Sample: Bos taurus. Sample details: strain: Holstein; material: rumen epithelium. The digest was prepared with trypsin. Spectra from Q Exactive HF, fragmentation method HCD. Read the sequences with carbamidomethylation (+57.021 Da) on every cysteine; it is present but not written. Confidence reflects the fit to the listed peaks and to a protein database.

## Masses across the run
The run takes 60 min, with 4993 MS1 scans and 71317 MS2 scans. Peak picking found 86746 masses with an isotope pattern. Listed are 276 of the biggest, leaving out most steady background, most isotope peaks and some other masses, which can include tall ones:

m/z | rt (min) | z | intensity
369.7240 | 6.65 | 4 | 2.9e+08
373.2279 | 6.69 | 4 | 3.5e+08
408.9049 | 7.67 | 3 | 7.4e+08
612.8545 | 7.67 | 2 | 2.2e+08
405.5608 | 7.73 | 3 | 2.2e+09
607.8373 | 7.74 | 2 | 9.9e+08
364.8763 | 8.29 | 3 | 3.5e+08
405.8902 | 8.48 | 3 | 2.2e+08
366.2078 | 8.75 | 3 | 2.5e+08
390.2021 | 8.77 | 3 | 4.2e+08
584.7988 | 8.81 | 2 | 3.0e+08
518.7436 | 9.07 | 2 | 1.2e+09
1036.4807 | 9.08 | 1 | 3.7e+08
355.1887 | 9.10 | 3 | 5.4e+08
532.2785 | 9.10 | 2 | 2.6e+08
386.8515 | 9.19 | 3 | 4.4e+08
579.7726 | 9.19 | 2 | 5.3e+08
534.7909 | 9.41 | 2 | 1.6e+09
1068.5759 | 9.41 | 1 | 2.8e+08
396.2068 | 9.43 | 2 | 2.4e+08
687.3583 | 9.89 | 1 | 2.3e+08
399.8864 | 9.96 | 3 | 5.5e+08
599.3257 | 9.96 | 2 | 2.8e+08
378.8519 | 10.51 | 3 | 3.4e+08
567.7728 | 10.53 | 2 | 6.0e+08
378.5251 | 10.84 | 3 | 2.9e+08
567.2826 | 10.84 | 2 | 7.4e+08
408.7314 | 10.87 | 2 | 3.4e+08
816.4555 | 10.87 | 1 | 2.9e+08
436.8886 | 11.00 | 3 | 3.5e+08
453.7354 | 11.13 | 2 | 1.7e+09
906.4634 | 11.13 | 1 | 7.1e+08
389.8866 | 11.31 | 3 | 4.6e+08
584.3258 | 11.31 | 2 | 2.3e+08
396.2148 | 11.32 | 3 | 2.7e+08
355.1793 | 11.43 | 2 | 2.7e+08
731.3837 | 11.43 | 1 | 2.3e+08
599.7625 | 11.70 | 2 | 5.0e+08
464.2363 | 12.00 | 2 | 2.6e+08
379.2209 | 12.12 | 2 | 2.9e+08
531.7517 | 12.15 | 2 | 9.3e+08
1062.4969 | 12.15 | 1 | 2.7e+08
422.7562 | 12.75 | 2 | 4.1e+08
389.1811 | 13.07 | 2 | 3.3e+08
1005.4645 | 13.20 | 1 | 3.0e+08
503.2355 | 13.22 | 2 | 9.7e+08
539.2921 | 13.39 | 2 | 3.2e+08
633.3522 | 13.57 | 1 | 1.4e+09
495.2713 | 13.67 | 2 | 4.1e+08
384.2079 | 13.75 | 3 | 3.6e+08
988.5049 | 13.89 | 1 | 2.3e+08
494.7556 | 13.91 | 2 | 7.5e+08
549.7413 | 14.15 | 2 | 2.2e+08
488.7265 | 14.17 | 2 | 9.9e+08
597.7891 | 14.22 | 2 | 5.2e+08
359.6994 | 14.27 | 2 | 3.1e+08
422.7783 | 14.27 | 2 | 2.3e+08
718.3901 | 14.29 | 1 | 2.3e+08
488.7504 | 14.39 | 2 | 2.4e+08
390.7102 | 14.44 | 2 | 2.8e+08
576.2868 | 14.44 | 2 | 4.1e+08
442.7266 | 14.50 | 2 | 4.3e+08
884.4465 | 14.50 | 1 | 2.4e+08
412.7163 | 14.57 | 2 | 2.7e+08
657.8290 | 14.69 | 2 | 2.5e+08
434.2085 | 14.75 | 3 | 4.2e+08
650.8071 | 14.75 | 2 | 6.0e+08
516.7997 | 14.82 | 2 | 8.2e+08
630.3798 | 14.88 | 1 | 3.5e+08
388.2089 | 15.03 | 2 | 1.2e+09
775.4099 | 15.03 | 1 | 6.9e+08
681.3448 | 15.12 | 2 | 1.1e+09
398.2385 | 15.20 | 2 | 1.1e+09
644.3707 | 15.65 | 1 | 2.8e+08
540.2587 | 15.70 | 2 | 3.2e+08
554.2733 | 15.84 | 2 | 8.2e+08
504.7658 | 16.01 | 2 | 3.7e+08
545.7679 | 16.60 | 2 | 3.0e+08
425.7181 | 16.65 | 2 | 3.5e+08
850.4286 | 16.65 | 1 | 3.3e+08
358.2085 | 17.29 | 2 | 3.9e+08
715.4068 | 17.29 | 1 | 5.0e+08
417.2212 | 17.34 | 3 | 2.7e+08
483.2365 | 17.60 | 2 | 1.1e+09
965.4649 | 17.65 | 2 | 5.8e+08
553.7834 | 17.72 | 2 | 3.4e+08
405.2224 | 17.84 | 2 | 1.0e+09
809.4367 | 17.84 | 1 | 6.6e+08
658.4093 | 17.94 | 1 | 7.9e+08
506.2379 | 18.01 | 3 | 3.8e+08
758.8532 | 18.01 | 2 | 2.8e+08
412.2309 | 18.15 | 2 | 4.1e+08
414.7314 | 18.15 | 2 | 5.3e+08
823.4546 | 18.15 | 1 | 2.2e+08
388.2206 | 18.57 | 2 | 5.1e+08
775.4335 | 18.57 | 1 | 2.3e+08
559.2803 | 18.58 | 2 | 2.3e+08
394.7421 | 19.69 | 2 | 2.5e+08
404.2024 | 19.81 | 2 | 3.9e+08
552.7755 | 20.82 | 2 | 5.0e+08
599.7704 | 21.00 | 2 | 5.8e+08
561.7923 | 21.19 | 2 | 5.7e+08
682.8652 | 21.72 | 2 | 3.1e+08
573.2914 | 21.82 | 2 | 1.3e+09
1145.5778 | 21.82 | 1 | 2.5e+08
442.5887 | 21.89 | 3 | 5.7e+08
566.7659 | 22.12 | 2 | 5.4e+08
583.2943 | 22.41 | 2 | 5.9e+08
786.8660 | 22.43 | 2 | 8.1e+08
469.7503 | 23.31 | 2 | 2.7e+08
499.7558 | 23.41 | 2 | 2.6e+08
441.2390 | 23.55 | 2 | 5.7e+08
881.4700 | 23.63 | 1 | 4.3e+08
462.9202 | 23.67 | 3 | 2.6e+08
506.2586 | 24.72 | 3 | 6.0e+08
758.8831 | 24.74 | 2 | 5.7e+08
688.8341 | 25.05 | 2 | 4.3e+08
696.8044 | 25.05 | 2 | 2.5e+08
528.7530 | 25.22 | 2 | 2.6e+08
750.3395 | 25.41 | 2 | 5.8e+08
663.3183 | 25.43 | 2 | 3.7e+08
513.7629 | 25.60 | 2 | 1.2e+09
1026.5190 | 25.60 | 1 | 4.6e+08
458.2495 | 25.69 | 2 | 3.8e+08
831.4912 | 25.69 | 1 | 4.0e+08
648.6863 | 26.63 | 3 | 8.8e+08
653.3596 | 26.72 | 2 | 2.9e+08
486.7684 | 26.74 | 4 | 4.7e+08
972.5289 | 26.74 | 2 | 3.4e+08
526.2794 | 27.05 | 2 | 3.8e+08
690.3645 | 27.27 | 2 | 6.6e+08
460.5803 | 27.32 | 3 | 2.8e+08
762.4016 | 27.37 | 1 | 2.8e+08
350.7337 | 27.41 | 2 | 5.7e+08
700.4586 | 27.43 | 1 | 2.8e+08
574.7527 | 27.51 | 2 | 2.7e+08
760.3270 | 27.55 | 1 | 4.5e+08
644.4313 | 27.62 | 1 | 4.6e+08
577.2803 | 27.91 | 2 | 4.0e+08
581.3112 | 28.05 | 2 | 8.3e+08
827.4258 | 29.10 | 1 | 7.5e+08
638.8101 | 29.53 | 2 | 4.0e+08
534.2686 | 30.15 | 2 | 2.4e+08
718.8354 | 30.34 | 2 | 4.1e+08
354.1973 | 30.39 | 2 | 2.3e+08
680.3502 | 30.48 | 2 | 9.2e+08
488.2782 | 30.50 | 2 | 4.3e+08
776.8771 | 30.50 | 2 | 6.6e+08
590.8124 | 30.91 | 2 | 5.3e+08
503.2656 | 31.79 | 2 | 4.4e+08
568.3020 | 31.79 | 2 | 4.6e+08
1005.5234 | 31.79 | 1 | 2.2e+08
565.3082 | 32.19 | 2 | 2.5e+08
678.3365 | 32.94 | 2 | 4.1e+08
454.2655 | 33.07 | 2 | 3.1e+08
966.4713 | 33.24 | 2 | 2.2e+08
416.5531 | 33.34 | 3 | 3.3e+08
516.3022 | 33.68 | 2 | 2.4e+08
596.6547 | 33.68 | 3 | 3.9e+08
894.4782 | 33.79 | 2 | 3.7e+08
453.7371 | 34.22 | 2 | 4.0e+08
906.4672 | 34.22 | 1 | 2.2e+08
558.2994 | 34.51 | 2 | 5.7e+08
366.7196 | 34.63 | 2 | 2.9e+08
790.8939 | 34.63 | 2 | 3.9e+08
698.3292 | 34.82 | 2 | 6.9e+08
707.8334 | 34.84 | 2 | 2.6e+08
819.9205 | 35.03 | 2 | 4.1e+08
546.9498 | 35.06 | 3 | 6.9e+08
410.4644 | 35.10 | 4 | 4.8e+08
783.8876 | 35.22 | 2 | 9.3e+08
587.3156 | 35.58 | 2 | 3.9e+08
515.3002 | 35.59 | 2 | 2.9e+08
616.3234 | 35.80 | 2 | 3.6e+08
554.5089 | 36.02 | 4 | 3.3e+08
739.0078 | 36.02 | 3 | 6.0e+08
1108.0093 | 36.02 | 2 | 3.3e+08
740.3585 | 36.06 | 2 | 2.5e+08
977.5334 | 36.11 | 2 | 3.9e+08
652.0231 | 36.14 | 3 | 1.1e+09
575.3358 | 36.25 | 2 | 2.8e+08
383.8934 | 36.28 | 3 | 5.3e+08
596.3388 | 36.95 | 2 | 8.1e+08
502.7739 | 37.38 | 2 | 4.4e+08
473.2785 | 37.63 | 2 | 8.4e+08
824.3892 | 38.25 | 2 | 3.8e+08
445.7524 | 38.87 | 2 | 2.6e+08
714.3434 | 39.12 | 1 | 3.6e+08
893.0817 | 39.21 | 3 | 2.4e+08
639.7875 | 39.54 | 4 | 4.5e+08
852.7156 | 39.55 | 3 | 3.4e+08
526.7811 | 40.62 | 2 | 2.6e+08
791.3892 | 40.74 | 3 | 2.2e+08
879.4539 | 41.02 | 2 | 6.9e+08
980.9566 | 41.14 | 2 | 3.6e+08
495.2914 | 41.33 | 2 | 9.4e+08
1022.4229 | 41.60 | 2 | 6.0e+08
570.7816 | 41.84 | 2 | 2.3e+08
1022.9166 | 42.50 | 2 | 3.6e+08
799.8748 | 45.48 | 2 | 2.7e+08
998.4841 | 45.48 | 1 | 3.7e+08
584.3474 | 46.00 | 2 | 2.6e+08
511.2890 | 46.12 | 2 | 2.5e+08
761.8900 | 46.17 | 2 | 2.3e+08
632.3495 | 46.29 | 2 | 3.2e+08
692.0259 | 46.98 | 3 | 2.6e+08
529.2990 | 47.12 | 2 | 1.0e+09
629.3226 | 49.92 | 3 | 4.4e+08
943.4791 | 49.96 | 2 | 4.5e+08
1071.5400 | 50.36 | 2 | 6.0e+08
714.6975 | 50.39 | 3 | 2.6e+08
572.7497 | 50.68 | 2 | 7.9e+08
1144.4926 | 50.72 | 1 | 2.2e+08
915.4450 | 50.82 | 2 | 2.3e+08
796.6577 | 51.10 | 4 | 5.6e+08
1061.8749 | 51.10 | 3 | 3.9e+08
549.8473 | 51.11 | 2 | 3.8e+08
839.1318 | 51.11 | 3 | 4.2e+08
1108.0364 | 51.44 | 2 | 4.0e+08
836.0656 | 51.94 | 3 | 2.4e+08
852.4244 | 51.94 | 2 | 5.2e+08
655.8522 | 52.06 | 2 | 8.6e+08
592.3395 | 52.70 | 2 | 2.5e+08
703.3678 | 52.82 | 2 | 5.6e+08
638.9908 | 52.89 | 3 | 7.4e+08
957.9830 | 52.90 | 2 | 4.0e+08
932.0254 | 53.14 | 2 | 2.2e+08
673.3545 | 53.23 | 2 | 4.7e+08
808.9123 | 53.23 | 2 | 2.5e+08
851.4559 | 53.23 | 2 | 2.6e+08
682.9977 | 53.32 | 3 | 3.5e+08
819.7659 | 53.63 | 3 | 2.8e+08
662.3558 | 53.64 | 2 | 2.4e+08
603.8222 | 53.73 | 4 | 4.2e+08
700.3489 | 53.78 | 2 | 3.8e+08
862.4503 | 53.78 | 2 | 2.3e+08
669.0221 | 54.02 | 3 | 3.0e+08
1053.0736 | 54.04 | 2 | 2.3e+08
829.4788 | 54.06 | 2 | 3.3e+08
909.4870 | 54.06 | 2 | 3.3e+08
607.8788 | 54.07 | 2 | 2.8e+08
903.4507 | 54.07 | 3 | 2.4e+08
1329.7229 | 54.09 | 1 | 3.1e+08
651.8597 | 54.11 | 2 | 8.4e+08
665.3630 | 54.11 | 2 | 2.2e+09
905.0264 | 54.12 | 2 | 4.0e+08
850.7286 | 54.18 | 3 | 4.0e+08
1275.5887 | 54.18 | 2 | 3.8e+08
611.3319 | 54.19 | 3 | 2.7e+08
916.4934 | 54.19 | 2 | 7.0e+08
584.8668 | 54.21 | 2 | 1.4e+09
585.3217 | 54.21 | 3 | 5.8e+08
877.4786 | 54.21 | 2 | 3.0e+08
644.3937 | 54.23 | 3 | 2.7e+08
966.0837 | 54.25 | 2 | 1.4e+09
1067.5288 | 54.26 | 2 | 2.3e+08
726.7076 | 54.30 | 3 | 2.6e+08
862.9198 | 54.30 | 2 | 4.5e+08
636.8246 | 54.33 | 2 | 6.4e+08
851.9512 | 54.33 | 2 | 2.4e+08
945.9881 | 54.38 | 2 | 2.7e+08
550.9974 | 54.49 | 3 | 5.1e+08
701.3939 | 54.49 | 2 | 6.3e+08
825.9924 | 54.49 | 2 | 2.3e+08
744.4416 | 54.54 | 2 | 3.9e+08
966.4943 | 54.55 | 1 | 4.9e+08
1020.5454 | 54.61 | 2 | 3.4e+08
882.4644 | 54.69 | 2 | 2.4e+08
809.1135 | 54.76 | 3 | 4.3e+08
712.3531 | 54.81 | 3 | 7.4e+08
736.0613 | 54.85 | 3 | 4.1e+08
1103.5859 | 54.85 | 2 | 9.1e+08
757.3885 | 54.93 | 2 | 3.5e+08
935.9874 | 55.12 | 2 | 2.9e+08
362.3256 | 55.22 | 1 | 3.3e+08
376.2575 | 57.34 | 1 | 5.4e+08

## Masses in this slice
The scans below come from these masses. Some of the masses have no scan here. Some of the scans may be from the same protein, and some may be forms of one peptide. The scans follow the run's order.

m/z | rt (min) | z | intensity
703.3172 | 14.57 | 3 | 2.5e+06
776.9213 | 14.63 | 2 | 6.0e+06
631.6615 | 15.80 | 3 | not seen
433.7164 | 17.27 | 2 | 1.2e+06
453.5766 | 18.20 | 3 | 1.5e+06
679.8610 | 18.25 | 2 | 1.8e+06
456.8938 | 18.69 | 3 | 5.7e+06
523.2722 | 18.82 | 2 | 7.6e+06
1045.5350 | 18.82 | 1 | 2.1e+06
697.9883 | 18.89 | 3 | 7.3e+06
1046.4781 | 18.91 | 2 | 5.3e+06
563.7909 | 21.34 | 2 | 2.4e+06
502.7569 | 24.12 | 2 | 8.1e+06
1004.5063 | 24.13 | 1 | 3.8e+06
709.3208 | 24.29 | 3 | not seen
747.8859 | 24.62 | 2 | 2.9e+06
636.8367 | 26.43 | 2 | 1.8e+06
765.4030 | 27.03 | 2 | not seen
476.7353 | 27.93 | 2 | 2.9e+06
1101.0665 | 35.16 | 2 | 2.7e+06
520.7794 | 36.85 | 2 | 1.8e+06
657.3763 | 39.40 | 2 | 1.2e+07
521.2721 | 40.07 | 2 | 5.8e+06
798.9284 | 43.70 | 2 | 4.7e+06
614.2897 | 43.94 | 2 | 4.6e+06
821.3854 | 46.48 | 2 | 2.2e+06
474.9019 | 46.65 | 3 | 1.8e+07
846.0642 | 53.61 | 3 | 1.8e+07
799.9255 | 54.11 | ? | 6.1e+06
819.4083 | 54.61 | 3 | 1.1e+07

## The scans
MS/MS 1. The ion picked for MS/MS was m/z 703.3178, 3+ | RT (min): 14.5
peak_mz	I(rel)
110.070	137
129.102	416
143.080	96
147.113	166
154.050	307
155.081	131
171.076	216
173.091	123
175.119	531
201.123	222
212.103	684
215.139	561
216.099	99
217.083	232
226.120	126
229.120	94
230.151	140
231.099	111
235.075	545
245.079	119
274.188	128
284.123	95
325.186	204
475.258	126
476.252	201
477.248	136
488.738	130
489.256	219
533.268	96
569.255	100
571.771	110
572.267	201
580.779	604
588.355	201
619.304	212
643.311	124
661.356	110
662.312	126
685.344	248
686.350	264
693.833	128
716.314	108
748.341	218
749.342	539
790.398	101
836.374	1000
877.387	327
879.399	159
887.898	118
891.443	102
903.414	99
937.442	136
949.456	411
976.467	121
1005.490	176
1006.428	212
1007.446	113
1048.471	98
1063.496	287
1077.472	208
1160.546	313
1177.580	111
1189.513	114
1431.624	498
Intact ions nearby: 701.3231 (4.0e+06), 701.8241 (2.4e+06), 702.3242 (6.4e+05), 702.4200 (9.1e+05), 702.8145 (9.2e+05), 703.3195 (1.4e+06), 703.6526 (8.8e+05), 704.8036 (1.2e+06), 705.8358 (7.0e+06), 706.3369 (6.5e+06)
What each peak is:
175.12  y1 +R
274.19  y2 +V
619.30  y5 +SEE
748.34  y6 +E
877.39  y7 +E
1006.43  y8 +E
1077.47  y9 +A
1431.62  y12 +PEQ
716.31  y12++
887.90  y15++ +NTK
937.44  y16++ +V
235.08  b2 +SM(+15.99)
903.41  b8
879.40  y15-NH3++
171.08  b2-CH4SO
Proposed peptide: SM(+15.99)VNTKPEQAEEESEEVR (99%)
From: Hsp90 co-chaperone Cdc37 (CDC37, Q5EAC6)

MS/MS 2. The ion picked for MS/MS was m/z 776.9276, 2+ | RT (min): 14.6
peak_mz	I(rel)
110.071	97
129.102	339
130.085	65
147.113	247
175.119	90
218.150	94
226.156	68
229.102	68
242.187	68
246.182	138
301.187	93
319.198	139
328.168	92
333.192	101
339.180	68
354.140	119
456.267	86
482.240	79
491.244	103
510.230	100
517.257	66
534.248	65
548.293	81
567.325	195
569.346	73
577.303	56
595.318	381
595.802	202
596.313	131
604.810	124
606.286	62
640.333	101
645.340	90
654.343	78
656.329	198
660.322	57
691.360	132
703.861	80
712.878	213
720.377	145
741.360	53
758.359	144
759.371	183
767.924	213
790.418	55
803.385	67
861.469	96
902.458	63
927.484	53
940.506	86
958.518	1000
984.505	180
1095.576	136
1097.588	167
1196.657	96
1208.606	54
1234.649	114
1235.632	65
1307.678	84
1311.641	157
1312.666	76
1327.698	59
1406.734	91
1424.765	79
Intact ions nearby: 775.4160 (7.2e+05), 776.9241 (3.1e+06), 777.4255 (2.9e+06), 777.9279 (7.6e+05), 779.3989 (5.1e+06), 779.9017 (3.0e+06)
What each peak is:
147.11  y1 +K
246.18  y2 +V
790.42  y8
927.48  y9 +H
984.51  y10 +G
1097.59  y11 +L
1196.66  y12 +V
1327.70  y13 +M
1424.77  y14 +P
712.88  y14++
226.16  b2 +KP
456.27  b4 +MV
569.35  b5 +L
1208.61  b12
604.81  b12++
1307.68  b13 +V
654.34  b13++
1406.73  b14 +V
129.10  y1-H2O
130.09  y1-NH3
339.18  b3-H2O
517.26  b10-NH3++
595.80  b12-H2O++
645.34  b13-H2O++
767.92  prec-H2O++
328.17  internal-PMV
110.07  imm(H)
Proposed peptide: KPMVLGHEASGTVVK (99%)
From: Sorbitol dehydrogenase (SORD, Q58D31)
Another precursor seems to contribute: IKSEHPGLSIGDTAK/2 at m/z 776.92, with y2 218.15, b2 242.19, y3 319.20, y5 491.24, b5 595.32, y7 691.36, y9 861.47, y10 958.52, y11 1095.58, y13 1311.64

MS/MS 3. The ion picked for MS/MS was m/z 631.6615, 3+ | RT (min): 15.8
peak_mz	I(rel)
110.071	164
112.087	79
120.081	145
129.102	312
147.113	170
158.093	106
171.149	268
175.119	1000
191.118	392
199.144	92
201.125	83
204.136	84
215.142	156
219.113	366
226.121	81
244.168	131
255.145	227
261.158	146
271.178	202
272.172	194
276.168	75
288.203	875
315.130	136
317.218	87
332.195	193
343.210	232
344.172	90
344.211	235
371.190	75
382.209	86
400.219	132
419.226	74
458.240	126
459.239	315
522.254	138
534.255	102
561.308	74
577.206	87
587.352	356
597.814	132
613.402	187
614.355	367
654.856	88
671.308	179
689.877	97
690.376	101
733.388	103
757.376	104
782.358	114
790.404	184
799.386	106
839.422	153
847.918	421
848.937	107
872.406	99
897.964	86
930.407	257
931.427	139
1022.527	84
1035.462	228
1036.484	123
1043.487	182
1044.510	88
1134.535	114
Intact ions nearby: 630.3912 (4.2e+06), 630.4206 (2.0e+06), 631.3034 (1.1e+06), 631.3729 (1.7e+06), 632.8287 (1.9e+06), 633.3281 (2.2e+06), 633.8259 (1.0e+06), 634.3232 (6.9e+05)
What each peak is:
175.12  y1 +R
272.17  y2 +P
597.81  y10++
689.88  y12++ +AL
733.39  y13++ +S
790.40  y14++ +N
847.92  y15++ +D
199.14  b2 +VV
158.09  y1-NH3
255.15  y2-NH3
839.42  y15-NH3++
171.15  a2
110.07  imm(H)
112.09  imm(R-NH3)
690.38  y12++ iso1
Proposed peptide: VVDNSALGNTPYHRPPR (90%)
From: Large ribosomal subunit protein uL14m (MRPL14, Q1JQ99)
Another precursor seems to contribute: AFLMQHDSANK/2 at m/z 631.30, with y1 147.11, b2 219.11, y2 261.16, b3 332.20, y4 419.23, y5 534.26, y6 671.31, y8 930.41

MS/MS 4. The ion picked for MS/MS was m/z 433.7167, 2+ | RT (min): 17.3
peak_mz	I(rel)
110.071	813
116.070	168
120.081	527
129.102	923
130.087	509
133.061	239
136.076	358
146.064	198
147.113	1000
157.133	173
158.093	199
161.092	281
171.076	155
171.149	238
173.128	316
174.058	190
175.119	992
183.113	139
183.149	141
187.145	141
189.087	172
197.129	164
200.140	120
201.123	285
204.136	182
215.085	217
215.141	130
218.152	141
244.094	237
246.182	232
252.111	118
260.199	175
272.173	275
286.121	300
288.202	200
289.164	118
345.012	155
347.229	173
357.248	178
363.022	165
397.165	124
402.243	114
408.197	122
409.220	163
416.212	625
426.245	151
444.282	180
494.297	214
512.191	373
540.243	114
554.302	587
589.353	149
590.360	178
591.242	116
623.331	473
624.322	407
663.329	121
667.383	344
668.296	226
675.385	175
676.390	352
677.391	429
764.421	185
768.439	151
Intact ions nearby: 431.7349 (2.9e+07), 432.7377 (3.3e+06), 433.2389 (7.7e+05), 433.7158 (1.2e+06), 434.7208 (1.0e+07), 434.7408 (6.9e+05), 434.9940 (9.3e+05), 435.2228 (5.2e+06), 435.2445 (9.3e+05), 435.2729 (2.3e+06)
What each peak is:
147.11  y1 +K
246.18  y2 +V
347.23  y3 +T
494.30  y4 +F
623.33  y5 +E
244.09  b2 +DQ
129.10  y1-H2O
130.09  y1-NH3
120.08  imm(F)
Proposed peptide: DQEFTVK (80%); none of these (20%)
From: Filamin A (FLNA, F1N169), if the peptide is right

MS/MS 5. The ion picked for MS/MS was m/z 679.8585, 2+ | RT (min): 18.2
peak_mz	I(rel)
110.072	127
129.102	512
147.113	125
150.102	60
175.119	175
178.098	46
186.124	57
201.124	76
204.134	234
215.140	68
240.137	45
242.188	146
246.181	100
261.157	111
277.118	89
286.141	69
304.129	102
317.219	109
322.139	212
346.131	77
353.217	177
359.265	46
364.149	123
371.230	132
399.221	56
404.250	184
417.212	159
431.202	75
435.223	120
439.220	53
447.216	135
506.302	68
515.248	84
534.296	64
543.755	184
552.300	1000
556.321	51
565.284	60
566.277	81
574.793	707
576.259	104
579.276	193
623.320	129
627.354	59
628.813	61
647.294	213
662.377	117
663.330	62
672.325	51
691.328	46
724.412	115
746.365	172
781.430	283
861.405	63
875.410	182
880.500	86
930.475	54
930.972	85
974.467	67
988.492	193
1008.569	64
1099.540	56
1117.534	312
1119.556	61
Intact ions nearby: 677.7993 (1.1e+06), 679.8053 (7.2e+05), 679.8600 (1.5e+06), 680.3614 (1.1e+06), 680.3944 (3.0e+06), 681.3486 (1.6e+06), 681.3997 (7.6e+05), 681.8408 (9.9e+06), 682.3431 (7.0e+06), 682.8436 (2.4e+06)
What each peak is:
147.11  y1 +K
204.13  y2 +G
261.16  y3 +G
447.22  y5 +GE
576.26  y6 +E
647.29  y7 +A
746.37  y8 +V
875.41  y9 +E
988.49  y10 +L
1117.53  y11 +E
623.32  y12++ +K
242.19  b2 +LK
371.23  b3 +E
129.10  y1-H2O
186.12  y2-H2O
1099.54  y11-H2O
353.22  b3-H2O
Proposed peptide: LKELEVAEGEGGK (99%)
From: Hsp90 co-chaperone Cdc37 (CDC37, Q5EAC6)

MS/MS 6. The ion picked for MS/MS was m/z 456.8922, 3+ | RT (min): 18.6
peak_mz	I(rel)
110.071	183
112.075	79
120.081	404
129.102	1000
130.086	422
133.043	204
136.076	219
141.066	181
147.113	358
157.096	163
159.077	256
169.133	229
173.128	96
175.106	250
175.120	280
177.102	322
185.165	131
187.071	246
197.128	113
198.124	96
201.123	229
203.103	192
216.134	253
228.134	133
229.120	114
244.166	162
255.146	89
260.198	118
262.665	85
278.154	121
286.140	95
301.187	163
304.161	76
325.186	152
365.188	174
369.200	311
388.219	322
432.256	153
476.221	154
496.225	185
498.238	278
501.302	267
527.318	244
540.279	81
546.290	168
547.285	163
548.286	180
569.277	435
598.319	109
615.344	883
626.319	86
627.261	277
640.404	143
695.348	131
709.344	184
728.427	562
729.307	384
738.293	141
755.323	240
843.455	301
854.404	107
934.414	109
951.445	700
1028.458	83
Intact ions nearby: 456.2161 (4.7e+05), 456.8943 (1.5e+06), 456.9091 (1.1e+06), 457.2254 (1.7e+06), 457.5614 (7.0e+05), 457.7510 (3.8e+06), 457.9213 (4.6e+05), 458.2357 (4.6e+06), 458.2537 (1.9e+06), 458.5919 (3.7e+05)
What each peak is:
147.11  y1 +K
278.15  y2 +M
365.19  y3 +S
496.23  y4 +M
627.26  y5 +M
755.32  y6 +Q
854.40  y7 +V
951.45  y8 +P
476.22  y8++
540.28  y9++ +K
203.10  b2 +TT
129.10  y1-H2O
130.09  y1-NH3
738.29  y6-NH3
934.41  y8-NH3
175.11  a2
325.19  internal-PVQ
Proposed peptide: TTSKPVQMMSMK (99%)
From: Serpin B10 (SERPINB10, A5PJK0)
Another precursor seems to contribute: ADINISGPK/2 at m/z 457.75, with b2 187.07, y2 244.17, y3 301.19, y4 388.22, y5 501.30, y6 615.34, y7 728.43, y8 843.46

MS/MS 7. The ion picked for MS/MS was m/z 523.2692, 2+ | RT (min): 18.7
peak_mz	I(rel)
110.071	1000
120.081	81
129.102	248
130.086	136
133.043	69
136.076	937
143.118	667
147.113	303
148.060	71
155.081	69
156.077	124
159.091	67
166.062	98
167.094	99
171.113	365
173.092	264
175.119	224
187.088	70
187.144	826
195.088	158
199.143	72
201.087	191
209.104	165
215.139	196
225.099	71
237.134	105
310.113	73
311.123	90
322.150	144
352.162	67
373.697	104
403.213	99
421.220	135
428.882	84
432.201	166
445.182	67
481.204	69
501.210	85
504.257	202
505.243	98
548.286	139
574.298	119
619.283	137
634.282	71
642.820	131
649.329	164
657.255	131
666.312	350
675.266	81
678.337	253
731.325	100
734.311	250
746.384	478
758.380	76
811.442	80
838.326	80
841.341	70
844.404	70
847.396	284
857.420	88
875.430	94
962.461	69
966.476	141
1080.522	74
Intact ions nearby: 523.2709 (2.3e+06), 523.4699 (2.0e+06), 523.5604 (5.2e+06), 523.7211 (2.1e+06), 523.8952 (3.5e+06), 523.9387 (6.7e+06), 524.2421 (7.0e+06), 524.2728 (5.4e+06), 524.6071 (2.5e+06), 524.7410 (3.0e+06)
What each peak is:
147.11  y1 +K
548.29  y5
649.33  y6 +T
746.38  y7 +P
373.70  y7++
875.43  y8 +E
171.11  b2 +GI
129.10  y1-H2O
130.09  y1-NH3
857.42  y8-H2O
143.12  a2
501.21  internal-PTGNM
Proposed peptide: GIEPTGNMVK (99%)
From: Filamin A (FLNA, F1N169)
Another precursor seems to contribute: AELDDTPMR/2 at m/z 524.24, with y1 175.12, b2 201.09, y3 403.21, y4 504.26, y5 619.28, y6 734.31, y7 847.40

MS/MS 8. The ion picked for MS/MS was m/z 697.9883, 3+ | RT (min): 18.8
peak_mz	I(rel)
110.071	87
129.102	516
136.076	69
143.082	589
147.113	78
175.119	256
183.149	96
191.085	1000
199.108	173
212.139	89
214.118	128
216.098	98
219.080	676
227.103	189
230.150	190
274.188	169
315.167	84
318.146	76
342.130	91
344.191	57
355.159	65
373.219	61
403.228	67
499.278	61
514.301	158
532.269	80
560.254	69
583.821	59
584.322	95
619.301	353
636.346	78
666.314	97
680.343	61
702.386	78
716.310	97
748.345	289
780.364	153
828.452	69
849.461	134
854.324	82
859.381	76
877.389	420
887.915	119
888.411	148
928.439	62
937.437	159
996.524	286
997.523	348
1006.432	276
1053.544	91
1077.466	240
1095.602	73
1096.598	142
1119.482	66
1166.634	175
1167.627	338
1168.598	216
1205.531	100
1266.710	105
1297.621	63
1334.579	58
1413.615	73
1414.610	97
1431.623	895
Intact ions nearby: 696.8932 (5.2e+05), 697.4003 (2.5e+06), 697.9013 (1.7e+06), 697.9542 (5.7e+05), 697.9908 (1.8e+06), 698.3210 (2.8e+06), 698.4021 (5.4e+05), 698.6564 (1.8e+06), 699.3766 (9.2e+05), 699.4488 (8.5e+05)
Compared with scan 1, the neutral mass is about 15.99 Da lighter. Recurring here: scan 1's y6, y7, y8, y9, y12, y12++, y15++ and y16++. Shifted by that mass: scan 1's b2 to 219.08.
What each peak is:
175.12  y1 +R
274.19  y2 +V
403.23  y3 +E
532.27  y4 +E
619.30  y5 +S
748.35  y6 +E
877.39  y7 +E
1006.43  y8 +E
1077.47  y9 +A
1205.53  y10 +Q
1334.58  y11 +E
1431.62  y12 +P
716.31  y12++
780.36  y13++ +K
887.92  y15++ +NT
937.44  y16++ +V
219.08  b2 +SM
318.15  b3 +V
859.38  y7-H2O
1413.62  y12-H2O
1414.61  y12-NH3
928.44  y16-H2O++
191.09  a2
199.11  internal-PE-CO
212.14  internal-TK-H2O
214.12  internal-VN
216.10  internal-NT
227.10  internal-PE
230.15  internal-TK
315.17  internal-VNT
344.19  internal-NTK
355.16  internal-PEQ
888.41  y15++ iso1
Proposed peptide: SMVNTKPEQAEEESEEVR (99%)
From: Hsp90 co-chaperone Cdc37 (CDC37, Q5EAC6)

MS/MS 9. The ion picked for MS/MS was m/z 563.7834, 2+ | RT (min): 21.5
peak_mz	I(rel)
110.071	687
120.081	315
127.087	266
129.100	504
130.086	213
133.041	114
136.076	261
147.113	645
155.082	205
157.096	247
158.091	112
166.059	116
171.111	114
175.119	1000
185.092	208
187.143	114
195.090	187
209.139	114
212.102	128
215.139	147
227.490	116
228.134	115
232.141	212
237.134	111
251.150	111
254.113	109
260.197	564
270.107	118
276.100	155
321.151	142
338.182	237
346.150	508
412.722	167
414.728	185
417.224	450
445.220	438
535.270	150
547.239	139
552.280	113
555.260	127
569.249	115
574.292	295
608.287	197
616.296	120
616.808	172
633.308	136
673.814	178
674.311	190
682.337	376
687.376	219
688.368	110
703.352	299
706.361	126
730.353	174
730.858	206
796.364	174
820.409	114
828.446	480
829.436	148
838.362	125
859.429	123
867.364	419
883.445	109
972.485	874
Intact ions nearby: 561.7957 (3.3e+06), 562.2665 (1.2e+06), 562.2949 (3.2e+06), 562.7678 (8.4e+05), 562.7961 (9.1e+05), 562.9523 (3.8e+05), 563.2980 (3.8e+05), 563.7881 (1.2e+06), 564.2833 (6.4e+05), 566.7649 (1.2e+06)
What each peak is:
147.11  y1 +K
260.20  y2 +I
682.34  y6
346.15  b3 +(-17.03)-QPH
445.22  b4 +V
608.29  b5 +Y
867.36  b8 +GSD
130.09  y1-NH3
417.22  a4
110.07  imm(H)
136.08  imm(Y)
Proposed peptide: (-17.03)-QPHVYGSDIK (99%)
From: Transmembrane protease serine (TMPRSS11A, E1BQ07)

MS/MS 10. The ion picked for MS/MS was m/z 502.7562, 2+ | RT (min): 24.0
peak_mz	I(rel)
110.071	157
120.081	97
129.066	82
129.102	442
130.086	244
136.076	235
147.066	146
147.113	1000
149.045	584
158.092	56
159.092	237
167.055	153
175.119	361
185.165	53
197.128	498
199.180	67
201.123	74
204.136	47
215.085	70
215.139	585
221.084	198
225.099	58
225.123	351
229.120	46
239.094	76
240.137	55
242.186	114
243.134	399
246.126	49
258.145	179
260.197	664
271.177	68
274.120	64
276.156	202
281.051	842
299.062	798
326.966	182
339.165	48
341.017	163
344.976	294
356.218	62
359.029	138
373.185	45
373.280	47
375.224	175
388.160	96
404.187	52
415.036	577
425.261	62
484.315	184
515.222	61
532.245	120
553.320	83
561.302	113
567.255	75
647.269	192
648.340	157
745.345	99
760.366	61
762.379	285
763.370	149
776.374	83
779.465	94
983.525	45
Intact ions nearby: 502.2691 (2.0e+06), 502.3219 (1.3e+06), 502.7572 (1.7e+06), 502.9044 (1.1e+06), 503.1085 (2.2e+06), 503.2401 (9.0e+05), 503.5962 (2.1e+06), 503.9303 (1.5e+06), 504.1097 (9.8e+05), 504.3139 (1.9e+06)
What each peak is:
147.11  y1 +K
276.16  y2 +E
375.22  y3 +V
561.30  y4 +W
648.34  y5 +S
762.38  y6 +N
243.13  b2 +EI
129.10  y1-H2O
130.09  y1-NH3
258.15  y2-H2O
745.35  y6-NH3
225.12  b2-H2O
339.17  b3-H2O
215.14  a2
373.19  internal-SWV
388.16  internal-NSW
159.09  imm(W)
Proposed peptide: EINSWVEK (99%)
From: Serpin B10 (SERPINB10, A5PJK0)

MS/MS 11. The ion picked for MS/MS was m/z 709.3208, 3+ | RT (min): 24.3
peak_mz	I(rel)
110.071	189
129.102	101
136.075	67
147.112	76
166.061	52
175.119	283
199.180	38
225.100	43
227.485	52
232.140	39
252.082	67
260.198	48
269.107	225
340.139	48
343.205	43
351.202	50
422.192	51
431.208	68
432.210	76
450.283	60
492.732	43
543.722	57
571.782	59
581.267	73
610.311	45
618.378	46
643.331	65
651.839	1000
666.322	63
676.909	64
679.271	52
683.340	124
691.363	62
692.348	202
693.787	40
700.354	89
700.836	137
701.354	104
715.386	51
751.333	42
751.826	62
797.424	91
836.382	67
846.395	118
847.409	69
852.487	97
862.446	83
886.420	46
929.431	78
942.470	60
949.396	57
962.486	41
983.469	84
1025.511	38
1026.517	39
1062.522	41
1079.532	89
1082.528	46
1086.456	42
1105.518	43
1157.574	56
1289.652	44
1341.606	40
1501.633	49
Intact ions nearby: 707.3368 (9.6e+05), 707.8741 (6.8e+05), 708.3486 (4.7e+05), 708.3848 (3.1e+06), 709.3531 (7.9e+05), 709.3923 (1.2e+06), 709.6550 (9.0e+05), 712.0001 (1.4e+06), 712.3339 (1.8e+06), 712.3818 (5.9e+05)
What each peak is:
175.12  y1 +R
232.14  y2 +G
683.34  y5 +WQH
846.40  y6 +Y
983.47  y7 +H
1082.53  y8 +V
1341.61  y11 +GSD
1501.63  y12 +C
751.33  y12++
836.38  y14++ +GI
929.43  y16++ +SV
269.11  b2 +MH
666.32  y5-NH3
110.07  imm(H)
136.08  imm(Y)
Proposed peptide: MHSVGICGSDVHYWQHGR (99%)
From: Sorbitol dehydrogenase (SORD, Q58D31)

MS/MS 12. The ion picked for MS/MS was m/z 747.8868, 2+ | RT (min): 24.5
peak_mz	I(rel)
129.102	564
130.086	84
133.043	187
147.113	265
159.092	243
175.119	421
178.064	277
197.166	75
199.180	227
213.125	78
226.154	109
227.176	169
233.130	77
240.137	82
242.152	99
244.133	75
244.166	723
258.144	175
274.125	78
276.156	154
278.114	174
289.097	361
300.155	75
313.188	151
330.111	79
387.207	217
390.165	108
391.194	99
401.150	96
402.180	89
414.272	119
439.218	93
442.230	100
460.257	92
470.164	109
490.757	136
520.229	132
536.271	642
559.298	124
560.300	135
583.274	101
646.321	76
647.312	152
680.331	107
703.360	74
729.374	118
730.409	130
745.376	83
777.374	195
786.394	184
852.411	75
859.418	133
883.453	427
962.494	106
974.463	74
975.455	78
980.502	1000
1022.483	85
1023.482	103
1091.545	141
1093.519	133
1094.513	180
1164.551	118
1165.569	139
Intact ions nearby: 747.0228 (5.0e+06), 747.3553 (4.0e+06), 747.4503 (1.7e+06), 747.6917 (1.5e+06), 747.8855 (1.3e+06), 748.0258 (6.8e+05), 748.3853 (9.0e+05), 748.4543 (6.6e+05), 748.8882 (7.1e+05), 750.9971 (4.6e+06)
What each peak is:
147.11  y1 +K
560.30  y5
786.39  y7 +PE
883.45  y8 +P
442.23  y8++
980.50  y9 +P
490.76  y9++
227.18  b2 +IL
387.21  b3 +C
129.10  y1-H2O
130.09  y1-NH3
962.49  y9-H2O
1091.55  y10-NH3
199.18  a2
402.18  internal-LCQ
583.27  internal-PEIQN(+0.98)
680.33  internal-PPEIQN(+0.98)
133.04  imm(C(cam))
Proposed peptide: ILCQPPPEIQN(+0.98)GK (85%); ILCQPPPEIQ(+0.98)NGK (5%)
These differ only in where the modification sits.
From: Membrane cofactor protein (CD46, Q6VE48)

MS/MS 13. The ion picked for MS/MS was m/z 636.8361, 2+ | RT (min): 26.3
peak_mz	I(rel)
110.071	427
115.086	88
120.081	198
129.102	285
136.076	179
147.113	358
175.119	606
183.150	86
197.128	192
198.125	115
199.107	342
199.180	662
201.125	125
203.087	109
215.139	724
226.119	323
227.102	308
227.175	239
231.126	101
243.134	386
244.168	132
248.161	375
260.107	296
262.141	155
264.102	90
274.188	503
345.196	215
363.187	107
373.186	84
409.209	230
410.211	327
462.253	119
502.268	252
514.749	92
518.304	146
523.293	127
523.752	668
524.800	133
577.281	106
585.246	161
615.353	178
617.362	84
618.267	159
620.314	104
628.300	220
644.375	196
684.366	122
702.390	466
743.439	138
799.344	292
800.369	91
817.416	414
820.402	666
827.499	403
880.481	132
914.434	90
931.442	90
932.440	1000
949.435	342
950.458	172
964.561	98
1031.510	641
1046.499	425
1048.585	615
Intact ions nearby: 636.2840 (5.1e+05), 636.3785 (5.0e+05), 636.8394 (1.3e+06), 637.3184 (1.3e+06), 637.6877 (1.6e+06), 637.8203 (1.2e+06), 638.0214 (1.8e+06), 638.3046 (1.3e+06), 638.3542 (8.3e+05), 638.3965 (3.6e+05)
What each peak is:
147.11  y1 +K
248.16  y2 +T
363.19  y3 +D
462.25  y4 +V
577.28  y5 +D
820.40  y8 +GSV
949.44  y9 +E
1046.50  y10 +P
523.75  y10++
227.18  b2 +LL
129.10  y1-H2O
373.19  y7-H2O++
931.44  y9-H2O
514.75  y10-H2O++
199.18  a2
Proposed peptide: LLPEGSVDVDTK (99%)
From: Uncharacterized protein (LOC281376, F1MG91)

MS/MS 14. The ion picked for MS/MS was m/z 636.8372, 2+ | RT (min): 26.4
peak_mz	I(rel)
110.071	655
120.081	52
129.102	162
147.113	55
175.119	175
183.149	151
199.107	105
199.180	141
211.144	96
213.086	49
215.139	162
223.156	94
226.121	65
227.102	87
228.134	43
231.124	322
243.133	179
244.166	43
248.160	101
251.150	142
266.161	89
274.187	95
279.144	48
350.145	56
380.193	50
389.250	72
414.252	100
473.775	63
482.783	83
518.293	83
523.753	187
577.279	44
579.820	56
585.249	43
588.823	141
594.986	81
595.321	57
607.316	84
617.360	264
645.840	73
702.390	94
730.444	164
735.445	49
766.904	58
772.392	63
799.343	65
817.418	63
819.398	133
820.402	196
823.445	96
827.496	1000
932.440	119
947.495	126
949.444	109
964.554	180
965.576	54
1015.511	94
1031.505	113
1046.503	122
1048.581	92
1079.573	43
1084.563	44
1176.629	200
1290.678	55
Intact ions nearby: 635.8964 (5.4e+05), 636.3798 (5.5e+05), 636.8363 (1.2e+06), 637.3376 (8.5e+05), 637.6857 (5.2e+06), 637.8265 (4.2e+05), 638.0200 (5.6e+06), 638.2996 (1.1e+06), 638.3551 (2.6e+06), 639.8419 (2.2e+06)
The same precursor as scan 13 and at about the same time. The peaks in common include scan 13's y1, y2, y5, y8, y9, y10 and y10++.
What each peak is:
147.11  y1 +K
248.16  y2 +T
577.28  y5 +DVD
820.40  y8 +GSV
949.44  y9 +E
1046.50  y10 +P
523.75  y10++
129.10  y1-H2O
199.18  a2
Proposed peptide: LLPEGSVDVDTK (90%)
From: Uncharacterized protein (LOC281376, F1MG91)

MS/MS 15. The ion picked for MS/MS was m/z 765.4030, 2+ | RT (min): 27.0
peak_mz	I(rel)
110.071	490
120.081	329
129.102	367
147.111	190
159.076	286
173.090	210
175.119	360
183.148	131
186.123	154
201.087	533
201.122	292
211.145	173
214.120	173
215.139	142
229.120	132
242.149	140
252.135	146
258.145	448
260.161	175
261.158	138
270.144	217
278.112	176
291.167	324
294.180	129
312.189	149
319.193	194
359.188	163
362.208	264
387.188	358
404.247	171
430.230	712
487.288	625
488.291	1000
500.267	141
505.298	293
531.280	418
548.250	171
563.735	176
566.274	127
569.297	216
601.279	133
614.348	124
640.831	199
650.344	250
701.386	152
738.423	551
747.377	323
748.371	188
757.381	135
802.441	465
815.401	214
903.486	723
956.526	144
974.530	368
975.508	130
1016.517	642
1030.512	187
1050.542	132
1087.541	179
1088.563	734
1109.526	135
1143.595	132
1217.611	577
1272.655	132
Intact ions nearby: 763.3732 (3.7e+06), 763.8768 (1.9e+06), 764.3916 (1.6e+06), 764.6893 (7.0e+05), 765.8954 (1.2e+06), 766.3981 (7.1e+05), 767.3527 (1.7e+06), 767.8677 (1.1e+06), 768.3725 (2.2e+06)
What each peak is:
815.40  y7
1030.51  y9 +SK
1143.60  y10 +L
1272.66  y11 +E
159.08  b2 +TG
258.15  b3 +V
387.19  b4 +E
500.27  b5 +L
1050.54  b10
214.12  y2-H2O
569.30  b6-H2O
640.83  b12-H2O++
110.07  imm(H)
120.08  imm(F)
Proposed peptide: TGVELSKPTHFTVN (75%); none of these (25%)
From: Filamin A (FLNA, F1N169), if the peptide is right

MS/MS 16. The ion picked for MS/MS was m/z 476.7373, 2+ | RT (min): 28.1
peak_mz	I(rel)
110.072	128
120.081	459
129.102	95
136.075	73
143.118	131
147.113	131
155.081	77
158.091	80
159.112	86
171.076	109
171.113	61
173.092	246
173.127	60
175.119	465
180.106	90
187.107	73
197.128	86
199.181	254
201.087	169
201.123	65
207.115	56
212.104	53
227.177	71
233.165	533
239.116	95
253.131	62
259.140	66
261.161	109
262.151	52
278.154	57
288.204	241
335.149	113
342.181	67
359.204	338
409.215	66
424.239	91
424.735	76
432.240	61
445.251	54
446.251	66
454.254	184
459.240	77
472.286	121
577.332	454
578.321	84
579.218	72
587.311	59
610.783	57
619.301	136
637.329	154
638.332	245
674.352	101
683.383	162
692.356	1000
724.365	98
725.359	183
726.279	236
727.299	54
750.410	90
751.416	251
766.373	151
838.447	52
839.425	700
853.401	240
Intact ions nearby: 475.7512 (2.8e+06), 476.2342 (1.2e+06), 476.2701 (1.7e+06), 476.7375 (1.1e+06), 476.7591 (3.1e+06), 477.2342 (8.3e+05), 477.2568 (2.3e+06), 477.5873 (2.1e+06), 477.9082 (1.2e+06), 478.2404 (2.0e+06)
What each peak is:
175.12  y1 +R
288.20  y2 +I
619.30  y5 +TDD
766.37  y6 +F
853.40  y7 +S
187.11  b2 +VS
158.09  y1-NH3
159.11  a2
120.08  imm(F)
Proposed peptide: VSFTDDIR (99%)
From: Transmembrane protease serine (TMPRSS11A, E1BQ07)

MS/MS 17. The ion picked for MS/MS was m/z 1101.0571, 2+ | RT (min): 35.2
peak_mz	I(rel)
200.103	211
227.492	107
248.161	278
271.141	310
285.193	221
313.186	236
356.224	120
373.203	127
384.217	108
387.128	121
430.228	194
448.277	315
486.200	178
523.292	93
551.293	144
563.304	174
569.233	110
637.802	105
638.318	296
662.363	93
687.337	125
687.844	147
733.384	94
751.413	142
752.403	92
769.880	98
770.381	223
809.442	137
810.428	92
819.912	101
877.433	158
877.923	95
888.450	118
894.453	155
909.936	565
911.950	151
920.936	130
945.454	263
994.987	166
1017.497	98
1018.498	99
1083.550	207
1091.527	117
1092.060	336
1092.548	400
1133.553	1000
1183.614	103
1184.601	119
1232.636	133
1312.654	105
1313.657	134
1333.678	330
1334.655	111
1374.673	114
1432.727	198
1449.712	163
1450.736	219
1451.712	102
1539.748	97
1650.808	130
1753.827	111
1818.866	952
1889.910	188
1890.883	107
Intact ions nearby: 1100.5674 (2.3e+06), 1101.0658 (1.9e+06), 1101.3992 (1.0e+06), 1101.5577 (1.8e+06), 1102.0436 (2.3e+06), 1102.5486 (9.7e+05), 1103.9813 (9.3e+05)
What each peak is: no ion series assigned
Proposed peptide: not identified

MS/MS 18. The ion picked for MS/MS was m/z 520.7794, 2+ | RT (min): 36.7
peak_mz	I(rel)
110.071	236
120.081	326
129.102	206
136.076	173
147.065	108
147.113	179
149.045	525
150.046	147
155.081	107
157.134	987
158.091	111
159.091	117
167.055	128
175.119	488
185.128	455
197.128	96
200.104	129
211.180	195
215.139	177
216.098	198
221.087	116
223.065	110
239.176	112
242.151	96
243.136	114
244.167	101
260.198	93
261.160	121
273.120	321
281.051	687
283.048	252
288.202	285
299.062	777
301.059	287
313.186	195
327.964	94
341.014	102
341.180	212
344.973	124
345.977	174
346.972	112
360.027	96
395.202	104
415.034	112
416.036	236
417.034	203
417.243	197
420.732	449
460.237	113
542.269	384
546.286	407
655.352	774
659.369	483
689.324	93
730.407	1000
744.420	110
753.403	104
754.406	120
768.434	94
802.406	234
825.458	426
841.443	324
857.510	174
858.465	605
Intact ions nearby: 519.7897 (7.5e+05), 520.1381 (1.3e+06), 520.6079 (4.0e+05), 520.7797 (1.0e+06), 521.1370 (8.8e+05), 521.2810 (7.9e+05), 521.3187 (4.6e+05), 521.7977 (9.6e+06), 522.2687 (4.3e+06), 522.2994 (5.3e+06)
What each peak is:
175.12  y1 +R
395.20  y3 +YG
542.27  y4 +F
655.35  y5 +L
768.43  y6 +I
825.46  y7 +G
216.10  b2 +TN
273.12  b3 +G
158.09  y1-NH3
120.08  imm(F)
136.08  imm(Y)
Proposed peptide: TNGILFYGR (99%)
From: Serpin B10 (SERPINB10, A5PJK0)

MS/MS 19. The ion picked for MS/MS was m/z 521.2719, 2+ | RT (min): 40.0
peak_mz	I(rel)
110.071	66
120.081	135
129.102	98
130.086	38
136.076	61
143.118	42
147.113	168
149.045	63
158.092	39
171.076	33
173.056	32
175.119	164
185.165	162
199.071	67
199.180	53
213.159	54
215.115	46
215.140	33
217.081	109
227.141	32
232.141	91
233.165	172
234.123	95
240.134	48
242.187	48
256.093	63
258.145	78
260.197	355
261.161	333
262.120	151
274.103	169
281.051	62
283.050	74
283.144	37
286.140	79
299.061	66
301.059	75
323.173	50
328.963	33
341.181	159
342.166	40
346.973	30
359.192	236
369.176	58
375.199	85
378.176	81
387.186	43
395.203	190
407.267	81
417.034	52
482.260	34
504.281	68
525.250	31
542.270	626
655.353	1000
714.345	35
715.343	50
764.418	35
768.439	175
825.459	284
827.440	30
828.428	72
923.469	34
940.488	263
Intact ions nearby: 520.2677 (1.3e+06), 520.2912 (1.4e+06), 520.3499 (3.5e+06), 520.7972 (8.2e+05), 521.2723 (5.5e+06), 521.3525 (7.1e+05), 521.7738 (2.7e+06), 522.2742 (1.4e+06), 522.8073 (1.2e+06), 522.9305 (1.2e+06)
Against scan 18, the neutral mass is about 0.98 Da heavier. Recurring here: that scan's y1, y3, y4, y5, y6 and y7. Moved by the same mass: that scan's b2 to 217.08, b3 to 274.10.
What each peak is:
175.12  y1 +R
232.14  y2 +G
395.20  y3 +Y
542.27  y4 +F
655.35  y5 +L
768.44  y6 +I
825.46  y7 +G
940.49  y8 +N(+0.98)
217.08  b2 +TN(+0.98)
274.10  b3 +G
387.19  b4 +I
158.09  y1-NH3
215.12  y2-NH3
378.18  y3-NH3
525.25  y4-NH3
199.07  b2-H2O
256.09  b3-H2O
369.18  b4-H2O
482.26  b5-H2O
359.19  a4
173.06  internal-N(+0.98)G
233.17  internal-LF-CO
261.16  internal-LF
286.14  internal-N(+0.98)GI
120.08  imm(F)
136.08  imm(Y)
Proposed peptide: TN(+0.98)GILFYGR (99%)
From: Serpin B10 (SERPINB10, A5PJK0)

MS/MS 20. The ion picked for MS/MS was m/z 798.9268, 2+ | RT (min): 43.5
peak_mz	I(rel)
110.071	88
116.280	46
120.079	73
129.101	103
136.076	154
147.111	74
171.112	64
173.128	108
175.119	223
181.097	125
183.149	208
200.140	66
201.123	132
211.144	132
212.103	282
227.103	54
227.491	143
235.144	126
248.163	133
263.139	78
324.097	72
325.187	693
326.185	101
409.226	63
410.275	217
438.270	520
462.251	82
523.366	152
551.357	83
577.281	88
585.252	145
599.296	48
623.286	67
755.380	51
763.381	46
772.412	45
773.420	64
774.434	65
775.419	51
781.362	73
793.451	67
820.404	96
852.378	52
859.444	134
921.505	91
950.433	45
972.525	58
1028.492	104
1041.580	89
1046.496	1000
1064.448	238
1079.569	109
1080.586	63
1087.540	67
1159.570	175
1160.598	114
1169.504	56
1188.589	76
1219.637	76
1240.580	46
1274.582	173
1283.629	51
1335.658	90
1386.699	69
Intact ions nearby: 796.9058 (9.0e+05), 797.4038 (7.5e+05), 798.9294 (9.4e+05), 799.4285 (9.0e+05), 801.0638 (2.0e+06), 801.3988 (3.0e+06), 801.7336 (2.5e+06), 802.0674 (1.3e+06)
Against scan 14, the neutral mass is about 324.18 Da heavier. Recurring here: scan 14's y1, y2, y5, y8 and y10.
What each peak is:
147.11  y1 +K
248.16  y2 +T
462.25  y4 +VD
577.28  y5 +D
763.38  y7 +SV
820.40  y8 +G
1046.50  y10 +PE
1159.57  y11 +L
1386.70  y13 +NL
211.14  b2 +IP
325.19  b3 +N
438.27  b4 +L
551.36  b5 +L
921.51  b9
129.10  y1-H2O
1028.49  y10-H2O
183.15  a2
410.28  a4
212.10  internal-PN
227.10  internal-PE
585.25  internal-PEGSVD
Proposed peptide: IPNLLPEGSVDVDTK (99%)
From: Uncharacterized protein (LOC281376, F1MG91)

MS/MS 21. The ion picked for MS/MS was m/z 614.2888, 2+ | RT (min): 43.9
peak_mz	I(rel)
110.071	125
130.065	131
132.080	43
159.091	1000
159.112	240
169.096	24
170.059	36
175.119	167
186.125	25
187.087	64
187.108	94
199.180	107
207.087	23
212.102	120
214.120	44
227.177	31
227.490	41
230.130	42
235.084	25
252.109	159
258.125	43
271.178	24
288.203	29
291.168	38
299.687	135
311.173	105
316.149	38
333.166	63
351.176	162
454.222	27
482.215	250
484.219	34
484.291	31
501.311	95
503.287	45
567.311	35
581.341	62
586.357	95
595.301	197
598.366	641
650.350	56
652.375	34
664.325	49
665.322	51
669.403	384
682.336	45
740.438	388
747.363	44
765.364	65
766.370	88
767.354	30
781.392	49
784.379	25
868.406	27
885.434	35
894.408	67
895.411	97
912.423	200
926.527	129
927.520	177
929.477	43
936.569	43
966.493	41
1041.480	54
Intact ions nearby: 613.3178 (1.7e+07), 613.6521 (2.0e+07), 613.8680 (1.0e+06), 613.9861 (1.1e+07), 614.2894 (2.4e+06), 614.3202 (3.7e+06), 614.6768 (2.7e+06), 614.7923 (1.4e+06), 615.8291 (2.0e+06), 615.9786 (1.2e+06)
What each peak is:
503.29  y4
650.35  y5 +F
781.39  y6 +M
912.42  y7 +M
1041.48  y8 +E
187.11  b2 +SV
316.15  b3 +E
894.41  y7-H2O
895.41  y7-NH3
169.10  b2-H2O
159.11  a2
Proposed peptide: SVEMMFLNEK (90%)
From: Uncharacterized protein (LOC281376, F1MG91)
Another precursor seems to contribute: HNVMISTEWAAPNVLR/3 at m/z 613.32, with y1 175.12, b2 252.11, y2 288.20, b3 351.18, b4 482.22, y4 501.31, b5 595.30, y5 598.37, y6 669.40, b6 682.34, y7 740.44, y8 926.53

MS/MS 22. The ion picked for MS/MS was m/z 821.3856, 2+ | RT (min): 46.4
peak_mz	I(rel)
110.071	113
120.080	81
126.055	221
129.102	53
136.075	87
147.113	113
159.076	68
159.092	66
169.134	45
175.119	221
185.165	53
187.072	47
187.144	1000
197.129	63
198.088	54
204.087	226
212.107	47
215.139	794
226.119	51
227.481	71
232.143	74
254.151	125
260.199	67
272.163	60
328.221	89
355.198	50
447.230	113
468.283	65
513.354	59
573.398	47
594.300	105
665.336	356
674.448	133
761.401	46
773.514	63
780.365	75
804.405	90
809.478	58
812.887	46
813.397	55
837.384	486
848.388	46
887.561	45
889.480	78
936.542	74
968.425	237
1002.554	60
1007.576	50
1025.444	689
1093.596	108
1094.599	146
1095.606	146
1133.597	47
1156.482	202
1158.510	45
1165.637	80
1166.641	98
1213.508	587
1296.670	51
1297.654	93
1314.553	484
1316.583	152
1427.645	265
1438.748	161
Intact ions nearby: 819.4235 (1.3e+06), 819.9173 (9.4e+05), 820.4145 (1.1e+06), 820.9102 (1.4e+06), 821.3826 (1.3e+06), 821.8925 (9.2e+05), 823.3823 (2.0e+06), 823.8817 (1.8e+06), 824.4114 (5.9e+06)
What each peak is:
175.12  y1 +R
232.14  y2 +G
447.23  y4 +SQ
594.30  y5 +F
665.34  y6 +A
780.37  y7 +D
837.38  y8 +G
968.43  y9 +M
1025.44  y10 +G
1156.48  y11 +M
1213.51  y12 +G
1314.55  y13 +T
1427.65  y14 +L
215.14  b2 +TI
328.22  b3 +L
197.13  b2-H2O
468.28  b5-H2O
187.14  a2
812.89  prec-NH3++
159.08  internal-TG
187.07  internal-DA
254.15  internal-LTG-H2O
272.16  internal-LTG
120.08  imm(F)
Proposed peptide: TILTGMGMGDAFSQGR (99%)
From: a variant or close relative of Uncharacterized protein (LOC281376, F1MG91)

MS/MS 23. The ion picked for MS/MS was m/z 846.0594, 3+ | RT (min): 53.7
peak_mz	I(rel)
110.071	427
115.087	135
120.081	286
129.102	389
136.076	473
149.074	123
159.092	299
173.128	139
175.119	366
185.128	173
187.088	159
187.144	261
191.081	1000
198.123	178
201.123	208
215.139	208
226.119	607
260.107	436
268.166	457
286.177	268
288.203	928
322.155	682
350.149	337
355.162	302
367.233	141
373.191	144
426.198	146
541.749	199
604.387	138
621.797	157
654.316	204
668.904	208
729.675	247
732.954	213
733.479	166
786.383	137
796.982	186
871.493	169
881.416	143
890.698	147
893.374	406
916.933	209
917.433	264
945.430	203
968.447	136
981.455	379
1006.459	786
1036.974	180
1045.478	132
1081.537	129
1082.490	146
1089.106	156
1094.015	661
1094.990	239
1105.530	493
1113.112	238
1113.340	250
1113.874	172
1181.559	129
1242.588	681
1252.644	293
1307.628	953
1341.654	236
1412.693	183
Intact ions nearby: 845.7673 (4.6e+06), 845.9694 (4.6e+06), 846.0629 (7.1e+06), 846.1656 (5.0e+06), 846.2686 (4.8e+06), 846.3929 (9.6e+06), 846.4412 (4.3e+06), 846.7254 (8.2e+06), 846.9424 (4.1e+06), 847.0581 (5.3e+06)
What each peak is:
175.12  y1 +R
288.20  y2 +I
893.37  y7
1006.46  y8 +L
1105.53  y9 +V
1242.59  y10 +H
621.80  y10++
1341.65  y11 +V
1412.69  y12 +A
881.42  y15++ +GEY
916.93  y16++ +A
981.46  y17++ +E
1045.48  y18++ +Q
1094.02  y19++ +P
729.68  y19+++
350.15  b2 +YW
1036.97  y18-NH3++
322.16  a2
198.12  internal-PQ-CO
226.12  internal-PQ
355.16  internal-PQE
373.19  internal-VLC
426.20  internal-PQEA
110.07  imm(H)
136.08  imm(Y)
159.09  imm(W)
917.43  y16++ iso1
Proposed peptide: YWPQEAGEYAVHVLCNSEDIR (99%)
From: Filamin A (FLNA, F1N169)
Another precursor seems to contribute: ALTVPELTQQMFDAK/2 at m/z 846.44, with b2 185.13, b3 286.18, y8 968.45, y9 1081.54, y11 1307.63

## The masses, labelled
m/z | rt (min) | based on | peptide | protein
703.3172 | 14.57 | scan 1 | SM(+15.99)VNTKPEQAEEESEEVR | CDC37
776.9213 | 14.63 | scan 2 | KPMVLGHEASGTVVK | SORD
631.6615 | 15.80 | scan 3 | VVDNSALGNTPYHRPPR | MRPL14
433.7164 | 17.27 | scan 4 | DQEFTVK (uncertain) | FLNA, if the peptide is right
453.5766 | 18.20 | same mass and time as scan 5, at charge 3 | LKELEVAEGEGGK | CDC37
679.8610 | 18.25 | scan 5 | LKELEVAEGEGGK | CDC37
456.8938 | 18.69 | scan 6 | TTSKPVQMMSMK | SERPINB10
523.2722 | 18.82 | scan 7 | GIEPTGNMVK | FLNA
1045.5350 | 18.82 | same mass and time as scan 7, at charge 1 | GIEPTGNMVK | FLNA
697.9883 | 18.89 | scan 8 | SMVNTKPEQAEEESEEVR | CDC37
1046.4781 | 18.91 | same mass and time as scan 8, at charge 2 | SMVNTKPEQAEEESEEVR | CDC37
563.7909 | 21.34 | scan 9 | (-17.03)-QPHVYGSDIK | TMPRSS11A
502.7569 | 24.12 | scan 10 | EINSWVEK | SERPINB10
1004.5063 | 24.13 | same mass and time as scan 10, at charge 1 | EINSWVEK | SERPINB10
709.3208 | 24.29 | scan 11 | MHSVGICGSDVHYWQHGR | SORD
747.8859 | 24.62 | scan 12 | ILCQPPPEIQN(+0.98)GK (site uncertain) | CD46
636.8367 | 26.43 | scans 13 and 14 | LLPEGSVDVDTK | Uncharacterized protein (F1MG91)
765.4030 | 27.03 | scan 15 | TGVELSKPTHFTVN (uncertain) | FLNA, if the peptide is right
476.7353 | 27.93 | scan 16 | VSFTDDIR | TMPRSS11A
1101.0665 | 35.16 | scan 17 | unassigned | -
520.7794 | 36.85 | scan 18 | TNGILFYGR | SERPINB10
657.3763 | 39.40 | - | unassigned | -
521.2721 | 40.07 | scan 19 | TN(+0.98)GILFYGR | SERPINB10
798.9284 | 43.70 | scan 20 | IPNLLPEGSVDVDTK | Uncharacterized protein (F1MG91)
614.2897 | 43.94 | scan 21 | SVEMMFLNEK | Uncharacterized protein (F1MG91)
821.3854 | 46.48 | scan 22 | TILTGMGMGDAFSQGR | a variant or close relative of Uncharacterized protein (F1MG91)
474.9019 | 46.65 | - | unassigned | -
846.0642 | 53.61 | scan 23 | YWPQEAGEYAVHVLCNSEDIR | FLNA
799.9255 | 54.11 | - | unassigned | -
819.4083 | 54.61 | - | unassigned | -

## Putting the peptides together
- Scans 1, 5 and 8: 2 peptides of Hsp90 co-chaperone Cdc37 (CDC37, Q5EAC6). These scans cover residues 68-80 and 129-146 of its 380 residues.
- Scans 2 and 11: 2 peptides of Sorbitol dehydrogenase (SORD, Q58D31). These scans cover residues 38-55 and 63-77 of its 356 residues.
- Scans 6, 10, 18 and 19: 3 peptides of Serpin B10 (SERPINB10, A5PJK0). These scans cover residues 153-160, 212-223 and 385-393 of its 397 residues.
- Scans 7 and 23: 2 peptides of Filamin A (FLNA, F1N169). These scans cover residues 290-299 and 635-655 of its 2647 residues. Scans 4 and 15 may belong here too.
- Scans 9 and 16: 2 peptides of Transmembrane protease serine (TMPRSS11A, E1BQ07). These scans cover residues 282-289 and 339-348 of its 418 residues.
- Scans 13, 14, 20, 21 and 22: 4 peptides of Uncharacterized protein (LOC281376, F1MG91) or of its close relatives.